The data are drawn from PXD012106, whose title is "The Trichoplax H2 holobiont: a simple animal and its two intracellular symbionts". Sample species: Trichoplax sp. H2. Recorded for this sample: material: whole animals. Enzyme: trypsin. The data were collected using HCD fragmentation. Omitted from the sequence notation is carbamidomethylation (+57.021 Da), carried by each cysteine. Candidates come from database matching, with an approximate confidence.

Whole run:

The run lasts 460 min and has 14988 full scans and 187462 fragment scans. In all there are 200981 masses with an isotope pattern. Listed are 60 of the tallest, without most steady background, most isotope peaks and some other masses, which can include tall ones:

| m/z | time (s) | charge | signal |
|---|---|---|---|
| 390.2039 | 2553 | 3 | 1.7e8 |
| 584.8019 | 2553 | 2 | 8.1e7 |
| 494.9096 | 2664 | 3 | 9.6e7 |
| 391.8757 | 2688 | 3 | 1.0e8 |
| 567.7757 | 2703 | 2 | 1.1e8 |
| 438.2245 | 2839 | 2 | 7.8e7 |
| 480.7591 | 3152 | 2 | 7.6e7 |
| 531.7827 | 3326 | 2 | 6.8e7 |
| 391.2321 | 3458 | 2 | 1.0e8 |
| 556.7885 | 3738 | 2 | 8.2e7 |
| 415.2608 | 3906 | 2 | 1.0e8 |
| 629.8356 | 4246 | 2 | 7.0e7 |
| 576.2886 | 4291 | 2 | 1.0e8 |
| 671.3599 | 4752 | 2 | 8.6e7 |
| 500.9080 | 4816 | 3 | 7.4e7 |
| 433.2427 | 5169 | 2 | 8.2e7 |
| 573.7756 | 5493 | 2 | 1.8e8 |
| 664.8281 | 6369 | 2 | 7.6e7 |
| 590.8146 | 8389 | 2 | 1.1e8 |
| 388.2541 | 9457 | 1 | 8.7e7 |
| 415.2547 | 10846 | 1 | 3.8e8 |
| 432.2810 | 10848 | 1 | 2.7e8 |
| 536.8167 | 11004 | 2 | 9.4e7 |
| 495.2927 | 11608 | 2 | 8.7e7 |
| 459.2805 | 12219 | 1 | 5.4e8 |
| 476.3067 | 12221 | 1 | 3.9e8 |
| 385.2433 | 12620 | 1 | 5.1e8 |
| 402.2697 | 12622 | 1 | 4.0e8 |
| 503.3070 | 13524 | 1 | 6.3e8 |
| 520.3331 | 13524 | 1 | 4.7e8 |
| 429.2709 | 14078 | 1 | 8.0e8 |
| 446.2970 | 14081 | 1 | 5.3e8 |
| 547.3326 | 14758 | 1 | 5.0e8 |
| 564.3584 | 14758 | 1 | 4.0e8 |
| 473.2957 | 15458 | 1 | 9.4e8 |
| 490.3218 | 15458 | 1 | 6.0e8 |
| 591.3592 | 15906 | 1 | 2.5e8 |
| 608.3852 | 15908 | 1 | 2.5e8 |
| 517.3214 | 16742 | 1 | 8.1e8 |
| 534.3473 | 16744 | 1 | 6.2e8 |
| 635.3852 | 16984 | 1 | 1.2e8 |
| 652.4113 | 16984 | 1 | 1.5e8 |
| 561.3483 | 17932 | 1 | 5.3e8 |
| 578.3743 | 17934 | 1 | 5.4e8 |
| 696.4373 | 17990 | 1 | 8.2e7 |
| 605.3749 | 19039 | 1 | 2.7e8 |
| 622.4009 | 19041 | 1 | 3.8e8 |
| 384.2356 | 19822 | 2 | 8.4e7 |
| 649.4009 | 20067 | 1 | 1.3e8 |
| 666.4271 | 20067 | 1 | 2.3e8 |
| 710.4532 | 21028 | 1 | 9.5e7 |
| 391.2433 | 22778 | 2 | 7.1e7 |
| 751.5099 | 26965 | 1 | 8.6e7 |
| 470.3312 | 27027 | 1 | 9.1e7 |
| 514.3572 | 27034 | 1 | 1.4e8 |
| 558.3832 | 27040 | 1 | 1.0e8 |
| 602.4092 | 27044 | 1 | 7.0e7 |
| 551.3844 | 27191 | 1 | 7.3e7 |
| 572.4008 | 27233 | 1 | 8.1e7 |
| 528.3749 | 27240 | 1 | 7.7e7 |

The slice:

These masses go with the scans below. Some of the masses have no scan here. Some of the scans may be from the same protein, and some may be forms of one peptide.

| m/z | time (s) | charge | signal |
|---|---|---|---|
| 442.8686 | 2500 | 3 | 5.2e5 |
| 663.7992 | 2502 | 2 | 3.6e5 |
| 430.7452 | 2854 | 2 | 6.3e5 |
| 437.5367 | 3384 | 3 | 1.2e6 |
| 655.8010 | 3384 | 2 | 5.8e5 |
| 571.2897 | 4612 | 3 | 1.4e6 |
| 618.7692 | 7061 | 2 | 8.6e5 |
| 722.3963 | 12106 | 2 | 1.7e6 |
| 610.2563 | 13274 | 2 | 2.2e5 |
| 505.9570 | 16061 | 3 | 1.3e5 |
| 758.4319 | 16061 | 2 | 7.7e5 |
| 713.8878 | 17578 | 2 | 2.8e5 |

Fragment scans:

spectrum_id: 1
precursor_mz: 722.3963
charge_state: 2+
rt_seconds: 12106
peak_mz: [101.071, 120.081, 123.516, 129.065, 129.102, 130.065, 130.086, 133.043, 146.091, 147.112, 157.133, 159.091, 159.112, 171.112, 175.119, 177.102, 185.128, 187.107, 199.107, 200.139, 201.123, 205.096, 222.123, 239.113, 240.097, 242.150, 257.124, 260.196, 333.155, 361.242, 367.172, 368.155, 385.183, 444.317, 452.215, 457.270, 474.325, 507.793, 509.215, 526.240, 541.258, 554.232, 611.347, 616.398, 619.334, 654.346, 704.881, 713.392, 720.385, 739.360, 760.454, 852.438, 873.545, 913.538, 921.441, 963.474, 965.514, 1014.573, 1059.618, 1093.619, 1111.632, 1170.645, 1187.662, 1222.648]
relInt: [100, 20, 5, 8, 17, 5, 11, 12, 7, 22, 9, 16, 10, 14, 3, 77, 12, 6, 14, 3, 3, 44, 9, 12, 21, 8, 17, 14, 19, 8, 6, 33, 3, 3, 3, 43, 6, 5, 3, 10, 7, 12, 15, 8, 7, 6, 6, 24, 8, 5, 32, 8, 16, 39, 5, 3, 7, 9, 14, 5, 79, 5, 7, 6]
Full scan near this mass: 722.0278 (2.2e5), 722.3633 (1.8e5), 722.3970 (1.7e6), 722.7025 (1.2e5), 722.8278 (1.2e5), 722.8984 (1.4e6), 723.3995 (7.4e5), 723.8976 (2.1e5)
Top hit: QQQWLGTQLTIK (prob. 90%)
Protein: MAM domain-containing protein (TRIADDRAFT_59475, B3S5U1, Trichoplax adhaerens)
Identified fragments:
| m/z | ion |
|---|---|
| 101.071 | a1 |
| 129.102 | y1-H2O |
| 130.086 | y1-NH3 |
| 147.112 | y1 |
| 159.091 | imm. W |
| 239.113 | b2-H2O |
| 240.097 | b2-NH3 |
| 257.124 | b2 |
| 260.196 | y2 |
| 361.242 | y3 |
| 367.172 | b3-H2O |
| 368.155 | b3-NH3 |
| 385.183 | b3 |
| 474.325 | y4 |
| 554.232 | b4-NH3 |
| 713.392 | parent-H2O++ |
| 760.454 | y7 |
| 873.545 | y8 |
| 1059.618 | y9 |
| 1170.645 | y10-NH3 |
| 1187.662 | y10 |

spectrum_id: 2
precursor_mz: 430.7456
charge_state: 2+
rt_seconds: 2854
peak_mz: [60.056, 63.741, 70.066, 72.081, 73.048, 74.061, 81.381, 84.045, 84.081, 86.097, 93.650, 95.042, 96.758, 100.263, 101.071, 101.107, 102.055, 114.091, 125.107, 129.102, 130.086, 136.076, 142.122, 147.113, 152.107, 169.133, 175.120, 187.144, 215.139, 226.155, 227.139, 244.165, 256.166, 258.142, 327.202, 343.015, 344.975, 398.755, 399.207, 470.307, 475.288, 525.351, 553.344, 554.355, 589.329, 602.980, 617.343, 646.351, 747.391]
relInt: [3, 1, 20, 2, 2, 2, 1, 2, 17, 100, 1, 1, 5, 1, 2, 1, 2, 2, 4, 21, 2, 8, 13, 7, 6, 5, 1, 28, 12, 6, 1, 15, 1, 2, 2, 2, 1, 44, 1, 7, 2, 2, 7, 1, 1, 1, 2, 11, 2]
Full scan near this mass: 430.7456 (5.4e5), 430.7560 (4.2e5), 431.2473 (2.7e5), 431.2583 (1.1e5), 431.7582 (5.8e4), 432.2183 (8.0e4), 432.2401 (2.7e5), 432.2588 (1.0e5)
Top hit: LTGNAGSLK (prob. 99%)
Protein: MAM domain-containing protein (TRIADDRAFT_59475, B3S5U1, Trichoplax adhaerens)
Identified fragments:
| m/z | ion |
|---|---|
| 74.061 | imm. T |
| 84.081 | imm. K-NH3 |
| 86.097 | imm. L/I |
| 101.107 | imm. K |
| 129.102 | y1-H2O |
| 130.086 | y1-NH3 |
| 147.113 | y1 |
| 187.144 | a2 |
| 215.139 | b2 |
| 244.165 | a3 |
| 258.142 | int GSL |
| 475.288 | y5 |
| 589.329 | y6 |
| 646.351 | y7 |
| 747.391 | y8 |

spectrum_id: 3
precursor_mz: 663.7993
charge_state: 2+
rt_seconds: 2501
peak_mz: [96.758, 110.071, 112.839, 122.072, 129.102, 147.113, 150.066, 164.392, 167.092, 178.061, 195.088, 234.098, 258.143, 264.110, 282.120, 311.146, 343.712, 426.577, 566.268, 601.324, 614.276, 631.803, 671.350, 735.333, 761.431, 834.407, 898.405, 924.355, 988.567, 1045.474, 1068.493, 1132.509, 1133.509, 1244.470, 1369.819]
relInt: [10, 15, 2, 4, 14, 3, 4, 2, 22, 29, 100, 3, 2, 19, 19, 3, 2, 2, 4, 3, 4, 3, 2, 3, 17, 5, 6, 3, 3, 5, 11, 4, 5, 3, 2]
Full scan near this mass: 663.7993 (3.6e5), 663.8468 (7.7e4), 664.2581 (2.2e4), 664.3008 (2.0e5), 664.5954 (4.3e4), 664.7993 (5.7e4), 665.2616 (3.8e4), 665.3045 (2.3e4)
Top hit: GHSFYANM(+15.99)QQK (prob. 99%)
Protein: MAM domain-containing protein (TRIADDRAFT_59475, B3S5U1, Trichoplax adhaerens)
Identified fragments:
| m/z | ion |
|---|---|
| 110.071 | imm. H |
| 129.102 | y1-H2O |
| 147.113 | y1 |
| 167.092 | a2 |
| 195.088 | b2 |
| 258.143 | y2-NH3 |
| 264.110 | b3-H2O |
| 282.120 | b3 |
| 631.803 | parent-CH4SO++ |
| 671.350 | y6-CH4SO |
| 834.407 | y7-CH4SO |
| 898.405 | y7 |
| 924.355 | b8 |
| 1045.474 | y8 |
| 1132.509 | y9 |
| 1133.509 | y9 M+1 |

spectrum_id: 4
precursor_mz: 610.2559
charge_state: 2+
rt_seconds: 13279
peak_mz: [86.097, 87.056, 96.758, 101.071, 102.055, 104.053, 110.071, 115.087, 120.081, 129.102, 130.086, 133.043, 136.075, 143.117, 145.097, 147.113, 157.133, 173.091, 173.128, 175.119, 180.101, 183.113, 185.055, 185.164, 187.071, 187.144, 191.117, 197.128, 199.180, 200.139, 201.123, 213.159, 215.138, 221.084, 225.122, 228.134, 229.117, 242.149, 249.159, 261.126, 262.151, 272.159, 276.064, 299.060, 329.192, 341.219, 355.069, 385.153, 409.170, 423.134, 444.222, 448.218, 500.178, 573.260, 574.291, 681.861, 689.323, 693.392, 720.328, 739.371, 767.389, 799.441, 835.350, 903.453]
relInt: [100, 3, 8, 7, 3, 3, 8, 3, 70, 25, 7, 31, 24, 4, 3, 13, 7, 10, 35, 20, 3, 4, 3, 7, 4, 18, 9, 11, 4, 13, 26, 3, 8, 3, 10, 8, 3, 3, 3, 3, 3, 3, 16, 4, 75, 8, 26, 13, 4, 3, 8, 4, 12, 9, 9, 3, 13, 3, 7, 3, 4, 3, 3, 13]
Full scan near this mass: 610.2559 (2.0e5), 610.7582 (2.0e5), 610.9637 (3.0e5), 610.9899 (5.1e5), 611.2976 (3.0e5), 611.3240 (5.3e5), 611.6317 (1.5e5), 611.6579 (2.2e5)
Top hit: (-17.03)-QLCDFEDPGR (prob. 99%)
Protein: MAM domain-containing protein (TRIADDRAFT_59475, B3S5U1, Trichoplax adhaerens)
Identified fragments:
| m/z | ion |
|---|---|
| 86.097 | imm. L/I |
| 101.071 | imm. Q |
| 102.055 | imm. E |
| 120.081 | imm. F |
| 133.043 | imm. C(cam) |
| 175.119 | y1 |
| 197.128 | a2 |
| 225.122 | b2 |
| 276.064 | int CD |
| 329.192 | y3 |
| 385.153 | b3 |
| 423.134 | int CDF |
| 444.222 | y4 |
| 500.178 | b4 |
| 573.260 | y5 |
| 720.328 | y6 |
| 835.350 | y7 |

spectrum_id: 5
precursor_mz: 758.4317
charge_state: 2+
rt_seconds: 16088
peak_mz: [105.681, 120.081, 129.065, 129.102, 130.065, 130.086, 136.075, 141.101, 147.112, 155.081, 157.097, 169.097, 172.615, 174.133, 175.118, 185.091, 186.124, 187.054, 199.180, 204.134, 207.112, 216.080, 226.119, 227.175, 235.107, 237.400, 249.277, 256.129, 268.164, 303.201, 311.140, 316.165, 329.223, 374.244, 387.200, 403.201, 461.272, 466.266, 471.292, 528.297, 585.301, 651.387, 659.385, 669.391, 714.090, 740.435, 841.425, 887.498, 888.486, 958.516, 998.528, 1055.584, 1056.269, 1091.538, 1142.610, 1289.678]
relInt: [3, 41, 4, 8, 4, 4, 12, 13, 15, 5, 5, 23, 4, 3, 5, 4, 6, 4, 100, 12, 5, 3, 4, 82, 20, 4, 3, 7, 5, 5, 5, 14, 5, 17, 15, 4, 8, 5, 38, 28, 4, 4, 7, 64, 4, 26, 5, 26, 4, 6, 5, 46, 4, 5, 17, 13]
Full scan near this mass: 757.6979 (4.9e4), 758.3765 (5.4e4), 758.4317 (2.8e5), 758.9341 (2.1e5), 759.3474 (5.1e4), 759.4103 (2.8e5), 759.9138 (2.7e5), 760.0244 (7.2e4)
Top hit: LIFSPAFAPTPAVGK (prob. 99%)
Protein: MAM domain-containing protein (TRIADDRAFT_59475, B3S5U1, Trichoplax adhaerens)
Identified fragments:
| m/z | ion |
|---|---|
| 120.081 | imm. F |
| 129.102 | y1-H2O |
| 130.086 | y1-NH3 |
| 141.101 | int PA-CO |
| 147.112 | y1 |
| 157.097 | int VG |
| 169.097 | int PA |
| 185.091 | int SP |
| 186.124 | y2-H2O |
| 199.180 | a2 |
| 204.134 | y2 |
| 207.112 | int FS-CO |
| 227.175 | b2 |
| 235.107 | int FS |
| 256.129 | int SPA |
| 268.164 | int PAV |
| 303.201 | y3 |
| 316.165 | int PAF |
| 374.244 | b3 |
| 387.200 | int PAFA |
| 461.272 | b4 |
| 466.266 | int PTPAV |
| 471.292 | y5 |
| 528.297 | y11++ |
| 585.301 | int PAFAPT |
| 651.387 | y7-H2O |
| 669.391 | y7 |
| 740.435 | y8 |
| 887.498 | y9 |
| 1055.584 | y11 |
| 1142.610 | b11 |
| 1289.678 | y13 |

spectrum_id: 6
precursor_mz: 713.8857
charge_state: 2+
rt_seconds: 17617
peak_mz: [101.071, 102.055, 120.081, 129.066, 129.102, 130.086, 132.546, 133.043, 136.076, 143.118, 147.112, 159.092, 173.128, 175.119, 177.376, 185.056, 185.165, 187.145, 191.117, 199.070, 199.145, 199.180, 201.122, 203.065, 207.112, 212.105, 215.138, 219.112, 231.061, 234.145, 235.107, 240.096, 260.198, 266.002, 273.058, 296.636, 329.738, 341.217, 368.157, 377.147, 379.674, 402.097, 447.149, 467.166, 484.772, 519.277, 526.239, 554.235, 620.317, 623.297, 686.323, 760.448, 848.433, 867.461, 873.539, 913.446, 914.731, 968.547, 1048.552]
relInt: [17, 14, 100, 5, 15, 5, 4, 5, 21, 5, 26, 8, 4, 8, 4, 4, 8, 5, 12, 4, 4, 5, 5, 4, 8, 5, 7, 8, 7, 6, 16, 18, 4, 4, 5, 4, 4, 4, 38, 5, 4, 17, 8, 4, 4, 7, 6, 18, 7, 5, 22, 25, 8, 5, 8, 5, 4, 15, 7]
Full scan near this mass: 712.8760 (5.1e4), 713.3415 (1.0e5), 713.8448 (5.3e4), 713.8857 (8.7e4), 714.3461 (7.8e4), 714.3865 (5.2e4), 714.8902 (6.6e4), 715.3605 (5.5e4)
Relative to scan 1, this peptide measures about 17.02 Da lighter. Recurring here: scan 1's y1, y2, y7 and y8. Shifted by that mass: scan 1's b2 to 240.096, b3 to 368.157.
Top hit: (-17.03)-QQQWLGTQLTIK (prob. 99%)
Protein: MAM domain-containing protein (TRIADDRAFT_59475, B3S5U1, Trichoplax adhaerens)
Identified fragments:
| m/z | ion |
|---|---|
| 101.071 | imm. Q |
| 129.102 | y1-H2O |
| 130.086 | y1-NH3 |
| 147.112 | y1 |
| 159.092 | imm. W |
| 212.105 | a2 |
| 240.096 | b2 |
| 260.198 | y2 |
| 368.157 | b3 |
| 526.239 | a4 |
| 554.235 | b4 |
| 760.448 | y7 |
| 873.539 | y8 |

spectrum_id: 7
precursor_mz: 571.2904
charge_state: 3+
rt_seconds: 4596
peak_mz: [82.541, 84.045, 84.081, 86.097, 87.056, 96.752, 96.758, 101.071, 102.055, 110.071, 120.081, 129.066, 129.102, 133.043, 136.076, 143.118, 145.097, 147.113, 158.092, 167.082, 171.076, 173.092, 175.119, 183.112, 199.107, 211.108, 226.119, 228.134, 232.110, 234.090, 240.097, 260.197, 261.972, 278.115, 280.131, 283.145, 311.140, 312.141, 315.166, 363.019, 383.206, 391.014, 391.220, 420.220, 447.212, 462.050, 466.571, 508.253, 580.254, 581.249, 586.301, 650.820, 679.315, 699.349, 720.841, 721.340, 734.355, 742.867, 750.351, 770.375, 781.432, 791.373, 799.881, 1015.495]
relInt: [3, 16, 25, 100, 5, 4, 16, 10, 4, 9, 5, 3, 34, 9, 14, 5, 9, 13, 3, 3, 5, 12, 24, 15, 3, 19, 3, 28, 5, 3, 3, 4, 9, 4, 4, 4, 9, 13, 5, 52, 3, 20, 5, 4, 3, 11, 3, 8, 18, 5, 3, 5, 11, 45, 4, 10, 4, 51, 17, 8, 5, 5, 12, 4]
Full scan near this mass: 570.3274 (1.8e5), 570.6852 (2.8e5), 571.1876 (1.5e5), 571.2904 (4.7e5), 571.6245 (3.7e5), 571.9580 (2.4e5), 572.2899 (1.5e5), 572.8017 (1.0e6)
Top hit: LNSPERPPTANSCLR (prob. 98%)
Protein: MAM domain-containing protein (TRIADDRAFT_59475, B3S5U1, Trichoplax adhaerens)
Identified fragments:
| m/z | ion |
|---|---|
| 84.045 | imm. E-H2O |
| 86.097 | imm. L/I |
| 87.056 | imm. N |
| 102.055 | imm. E |
| 133.043 | imm. C(cam) |
| 145.097 | int TA-CO |
| 158.092 | y1-NH3 |
| 173.092 | int TA |
| 175.119 | y1 |
| 199.107 | int PT |
| 211.108 | b2-NH3 |
| 228.134 | b2 |
| 315.166 | b3 |
| 466.571 | y12+++ |
| 508.253 | y9++ |
| 586.301 | y10++ |
| 650.820 | y11++ |
| 699.349 | y12++ |
| 734.355 | y13-NH3++ |
| 742.867 | y13++ |
| 791.373 | y14-NH3++ |
| 799.881 | y14++ |
| 1015.495 | y9 |

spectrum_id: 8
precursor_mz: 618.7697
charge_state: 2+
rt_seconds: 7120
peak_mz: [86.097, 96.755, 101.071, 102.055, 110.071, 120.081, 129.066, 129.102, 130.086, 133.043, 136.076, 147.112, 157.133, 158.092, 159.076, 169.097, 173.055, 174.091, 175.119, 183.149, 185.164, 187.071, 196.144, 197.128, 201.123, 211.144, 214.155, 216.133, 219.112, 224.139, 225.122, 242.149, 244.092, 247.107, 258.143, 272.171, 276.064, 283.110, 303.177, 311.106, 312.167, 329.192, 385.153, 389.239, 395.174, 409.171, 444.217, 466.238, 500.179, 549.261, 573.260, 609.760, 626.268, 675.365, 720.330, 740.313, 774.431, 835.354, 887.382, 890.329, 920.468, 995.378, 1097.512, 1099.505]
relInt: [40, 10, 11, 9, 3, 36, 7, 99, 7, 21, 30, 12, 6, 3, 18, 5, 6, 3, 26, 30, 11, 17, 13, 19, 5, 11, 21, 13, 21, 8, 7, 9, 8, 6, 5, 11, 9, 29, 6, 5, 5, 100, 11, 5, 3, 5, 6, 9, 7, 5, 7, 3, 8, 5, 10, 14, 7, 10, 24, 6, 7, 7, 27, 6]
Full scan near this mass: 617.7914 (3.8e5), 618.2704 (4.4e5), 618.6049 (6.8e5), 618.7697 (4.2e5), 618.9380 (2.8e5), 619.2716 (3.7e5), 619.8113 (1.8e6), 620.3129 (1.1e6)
Relative to scan 4, the neutral mass is about 17.03 Da heavier. The peaks in common include that scan's y1, y3, y4, y5, y6 and y7. Shifted by that mass: that scan's b2 to 242.149.
Top hit: QLCDFEDPGR (prob. 99%)
Protein: MAM domain-containing protein (TRIADDRAFT_59475, B3S5U1, Trichoplax adhaerens)
Identified fragments:
| m/z | ion |
|---|---|
| 86.097 | imm. L/I |
| 101.071 | a1 |
| 102.055 | imm. E |
| 120.081 | imm. F |
| 133.043 | imm. C(cam) |
| 158.092 | y1-NH3 |
| 175.119 | y1 |
| 214.155 | a2 |
| 224.139 | b2-H2O |
| 225.122 | b2-NH3 |
| 242.149 | b2 |
| 312.167 | y3-NH3 |
| 329.192 | y3 |
| 385.153 | b3-NH3 |
| 409.171 | y7-H2O++ |
| 444.217 | y4 |
| 500.179 | b4-NH3 |
| 573.260 | y5 |
| 609.760 | parent-H2O++ |
| 720.330 | y6 |
| 835.354 | y7 |
| 890.329 | b7-H2O |
| 995.378 | y8 |
Likely also present: M(+15.99)YDDSKPIFNCYQR, 3+, precursor 618.27. Ions: y2 303.177, b2 311.106, y3 466.238, y4 626.268, y5 740.313, y6 887.382, y8 1097.512

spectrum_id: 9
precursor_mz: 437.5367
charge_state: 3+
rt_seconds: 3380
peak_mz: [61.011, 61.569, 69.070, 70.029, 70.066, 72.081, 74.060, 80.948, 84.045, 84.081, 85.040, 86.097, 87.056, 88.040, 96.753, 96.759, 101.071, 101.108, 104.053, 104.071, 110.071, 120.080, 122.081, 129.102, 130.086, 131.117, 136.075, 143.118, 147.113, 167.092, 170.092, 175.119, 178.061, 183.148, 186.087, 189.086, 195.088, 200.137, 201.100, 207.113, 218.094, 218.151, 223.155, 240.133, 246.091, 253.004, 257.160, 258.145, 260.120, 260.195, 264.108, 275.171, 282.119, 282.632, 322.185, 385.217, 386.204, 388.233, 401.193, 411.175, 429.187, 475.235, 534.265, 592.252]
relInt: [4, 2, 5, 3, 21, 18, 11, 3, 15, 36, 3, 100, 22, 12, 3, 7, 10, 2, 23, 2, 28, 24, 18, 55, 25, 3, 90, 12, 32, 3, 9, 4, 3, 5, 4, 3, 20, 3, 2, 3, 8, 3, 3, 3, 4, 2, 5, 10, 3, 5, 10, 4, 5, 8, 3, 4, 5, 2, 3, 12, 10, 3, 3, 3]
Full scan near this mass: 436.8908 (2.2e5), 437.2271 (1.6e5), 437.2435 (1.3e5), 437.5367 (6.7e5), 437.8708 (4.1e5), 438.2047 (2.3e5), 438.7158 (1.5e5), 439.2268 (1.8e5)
Compared with scan 3, the neutral mass is about 16.00 Da lighter. Shared peaks include scan 3's b2, b3 and y1.
Top hit: GHSFYANMQQK (prob. 99%)
Protein: MAM domain-containing protein (TRIADDRAFT_59475, B3S5U1, Trichoplax adhaerens)
Identified fragments:
| m/z | ion |
|---|---|
| 74.060 | y1++ |
| 84.045 | imm. Q-NH3 |
| 84.081 | imm. K-NH3 |
| 87.056 | imm. N |
| 101.071 | imm. Q |
| 101.108 | imm. K |
| 104.053 | imm. M |
| 110.071 | imm. H |
| 120.080 | imm. F |
| 129.102 | y1-H2O |
| 130.086 | y1-NH3 |
| 136.075 | imm. Y |
| 147.113 | y1 |
| 167.092 | a2 |
| 186.087 | int AN |
| 195.088 | b2 |
| 218.094 | int NM-CO |
| 246.091 | int NM |
| 257.160 | y2-H2O |
| 258.145 | y2-NH3 |
| 264.108 | b3-H2O |
| 275.171 | y2 |
| 282.119 | b3 |
| 385.217 | y3-H2O |
| 386.204 | y3-NH3 |
| 401.193 | a4 |
| 411.175 | b4-H2O |
| 429.187 | b4 |
| 534.265 | y4 |
| 592.252 | b5 |

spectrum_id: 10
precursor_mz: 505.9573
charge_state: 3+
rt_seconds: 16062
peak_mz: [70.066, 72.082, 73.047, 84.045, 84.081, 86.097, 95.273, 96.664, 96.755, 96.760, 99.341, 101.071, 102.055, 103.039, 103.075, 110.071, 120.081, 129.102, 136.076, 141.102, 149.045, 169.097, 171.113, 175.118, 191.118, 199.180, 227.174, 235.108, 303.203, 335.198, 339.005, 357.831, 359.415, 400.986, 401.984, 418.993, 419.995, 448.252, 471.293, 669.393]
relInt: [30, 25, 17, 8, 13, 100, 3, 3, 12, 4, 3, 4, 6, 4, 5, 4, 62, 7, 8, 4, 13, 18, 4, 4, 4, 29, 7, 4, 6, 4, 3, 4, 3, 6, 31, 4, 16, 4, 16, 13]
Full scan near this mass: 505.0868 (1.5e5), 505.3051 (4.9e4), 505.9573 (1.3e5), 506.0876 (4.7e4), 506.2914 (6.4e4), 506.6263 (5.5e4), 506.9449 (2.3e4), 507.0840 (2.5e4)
Same neutral mass as scan 5, in a different charge state and at about the same time. The peaks in common include that scan's b2, y3, y5 and y7.
Top hit: LIFSPAFAPTPAVGK (prob. 90%)
Protein: MAM domain-containing protein (TRIADDRAFT_59475, B3S5U1, Trichoplax adhaerens)
Identified fragments:
| m/z | ion |
|---|---|
| 70.066 | imm. P |
| 72.082 | imm. V |
| 84.081 | imm. K-NH3 |
| 86.097 | imm. L/I |
| 120.081 | imm. F |
| 129.102 | y1-H2O |
| 141.102 | int PA-CO |
| 169.097 | int PA |
| 171.113 | int AV |
| 199.180 | a2 |
| 227.174 | b2 |
| 235.108 | int FS |
| 303.203 | y3 |
| 335.198 | y7++ |
| 471.293 | y5 |
| 669.393 | y7 |

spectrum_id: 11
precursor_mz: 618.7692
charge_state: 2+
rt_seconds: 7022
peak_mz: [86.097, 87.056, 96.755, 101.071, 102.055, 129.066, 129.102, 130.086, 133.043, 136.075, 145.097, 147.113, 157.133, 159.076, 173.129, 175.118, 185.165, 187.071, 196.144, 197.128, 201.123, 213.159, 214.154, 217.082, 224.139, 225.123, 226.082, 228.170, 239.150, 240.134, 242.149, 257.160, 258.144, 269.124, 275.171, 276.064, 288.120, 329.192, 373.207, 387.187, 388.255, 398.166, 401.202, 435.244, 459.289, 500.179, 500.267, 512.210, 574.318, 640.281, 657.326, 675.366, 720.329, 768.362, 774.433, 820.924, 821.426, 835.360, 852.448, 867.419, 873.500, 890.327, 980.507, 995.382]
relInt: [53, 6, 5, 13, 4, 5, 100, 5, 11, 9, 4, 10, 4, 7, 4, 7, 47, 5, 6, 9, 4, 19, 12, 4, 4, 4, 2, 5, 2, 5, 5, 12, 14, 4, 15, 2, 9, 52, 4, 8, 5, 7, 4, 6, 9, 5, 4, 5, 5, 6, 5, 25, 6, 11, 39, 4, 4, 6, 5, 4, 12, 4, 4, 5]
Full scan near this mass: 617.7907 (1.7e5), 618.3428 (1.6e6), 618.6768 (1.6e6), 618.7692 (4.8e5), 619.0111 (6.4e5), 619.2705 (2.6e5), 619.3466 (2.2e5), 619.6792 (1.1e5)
The same precursor as scan 8, but 2 min earlier. Recurring here: that scan's b2, y1, y3, y6, y7 and y8.
Top hit: QLCDFEDPGR (prob. 99%)
Protein: MAM domain-containing protein (TRIADDRAFT_59475, B3S5U1, Trichoplax adhaerens)
Identified fragments:
| m/z | ion |
|---|---|
| 86.097 | imm. L/I |
| 101.071 | a1 |
| 102.055 | imm. E |
| 133.043 | imm. C(cam) |
| 175.118 | y1 |
| 214.154 | a2 |
| 224.139 | b2-H2O |
| 225.123 | b2-NH3 |
| 242.149 | b2 |
| 329.192 | y3 |
| 500.179 | b4-NH3 |
| 720.329 | y6 |
| 835.360 | y7 |
| 890.327 | b7-H2O |
| 995.382 | y8 |
Likely also present: LVKPGNENQVVTDAIQK, 3+, precursor 618.34. Ions: y1 147.113, b2 213.159, y2 275.171, y3 388.255, y4 459.289, y5 574.318, y6 675.366, y7 774.433, y8 873.500

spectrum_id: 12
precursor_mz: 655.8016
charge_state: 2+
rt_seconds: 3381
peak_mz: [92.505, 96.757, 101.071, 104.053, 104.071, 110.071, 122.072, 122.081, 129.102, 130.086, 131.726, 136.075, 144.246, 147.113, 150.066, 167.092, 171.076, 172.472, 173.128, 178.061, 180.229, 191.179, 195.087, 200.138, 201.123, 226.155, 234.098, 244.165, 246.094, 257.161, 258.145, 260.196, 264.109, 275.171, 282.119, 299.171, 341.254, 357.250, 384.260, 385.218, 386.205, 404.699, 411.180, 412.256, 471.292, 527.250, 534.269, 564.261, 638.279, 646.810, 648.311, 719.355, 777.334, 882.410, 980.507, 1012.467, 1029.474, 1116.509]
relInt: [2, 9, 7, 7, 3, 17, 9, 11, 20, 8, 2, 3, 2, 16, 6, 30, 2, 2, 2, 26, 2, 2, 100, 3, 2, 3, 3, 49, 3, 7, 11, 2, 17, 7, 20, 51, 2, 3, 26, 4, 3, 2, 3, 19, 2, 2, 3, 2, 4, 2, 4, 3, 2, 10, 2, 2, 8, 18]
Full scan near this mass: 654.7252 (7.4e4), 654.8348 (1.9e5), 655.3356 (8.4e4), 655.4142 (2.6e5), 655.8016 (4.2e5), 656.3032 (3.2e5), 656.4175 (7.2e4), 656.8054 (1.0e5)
The same neutral mass as scan 9, in a different charge state and at about the same time. The peaks in common include that scan's b2, b3, y1, y2 and y4.
Top hit: GHSFYANMQQK (prob. 99%)
Protein: MAM domain-containing protein (TRIADDRAFT_59475, B3S5U1, Trichoplax adhaerens)
Identified fragments:
| m/z | ion |
|---|---|
| 101.071 | imm. Q |
| 104.053 | imm. M |
| 110.071 | imm. H |
| 129.102 | y1-H2O |
| 130.086 | y1-NH3 |
| 136.075 | imm. Y |
| 147.113 | y1 |
| 167.092 | a2 |
| 195.087 | b2 |
| 257.161 | y2-H2O |
| 258.145 | y2-NH3 |
| 264.109 | b3-H2O |
| 275.171 | y2 |
| 282.119 | b3 |
| 385.218 | y3-H2O |
| 386.205 | y3-NH3 |
| 411.180 | b4-H2O |
| 534.269 | y4 |
| 648.311 | y5 |
| 719.355 | y6 |
| 777.334 | b7 |
| 882.410 | y7 |
| 1012.467 | y8-NH3 |
| 1029.474 | y8 |
| 1116.509 | y9 |

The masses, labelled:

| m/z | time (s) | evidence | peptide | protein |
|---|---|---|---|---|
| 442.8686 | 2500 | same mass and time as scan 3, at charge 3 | GHSFYANM(+15.99)QQK | MAM domain-containing protein (B3S5U1) |
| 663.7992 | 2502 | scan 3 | GHSFYANM(+15.99)QQK | MAM domain-containing protein (B3S5U1) |
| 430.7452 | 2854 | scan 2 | LTGNAGSLK | MAM domain-containing protein (B3S5U1) |
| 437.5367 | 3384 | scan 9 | GHSFYANMQQK | MAM domain-containing protein (B3S5U1) |
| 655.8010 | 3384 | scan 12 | GHSFYANMQQK | MAM domain-containing protein (B3S5U1) |
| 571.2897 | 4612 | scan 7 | LNSPERPPTANSCLR | MAM domain-containing protein (B3S5U1) |
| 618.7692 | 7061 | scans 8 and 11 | QLCDFEDPGR | MAM domain-containing protein (B3S5U1) |
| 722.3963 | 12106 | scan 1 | QQQWLGTQLTIK | MAM domain-containing protein (B3S5U1) |
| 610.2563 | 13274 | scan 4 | (-17.03)-QLCDFEDPGR | MAM domain-containing protein (B3S5U1) |
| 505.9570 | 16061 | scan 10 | LIFSPAFAPTPAVGK | MAM domain-containing protein (B3S5U1) |
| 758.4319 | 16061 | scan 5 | LIFSPAFAPTPAVGK | MAM domain-containing protein (B3S5U1) |
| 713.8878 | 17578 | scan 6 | (-17.03)-QQQWLGTQLTIK | MAM domain-containing protein (B3S5U1) |

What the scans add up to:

- Scans 1, 2, 3, 4, 5, 6, 7, 8, 9, 10, 11 and 12: 6 peptides of MAM domain-containing protein (TRIADDRAFT_59475, B3S5U1, Trichoplax adhaerens). These scans cover residues 245-259, 267-275, 696-705, 742-752, 760-774 and 813-824 of its 4196 residues.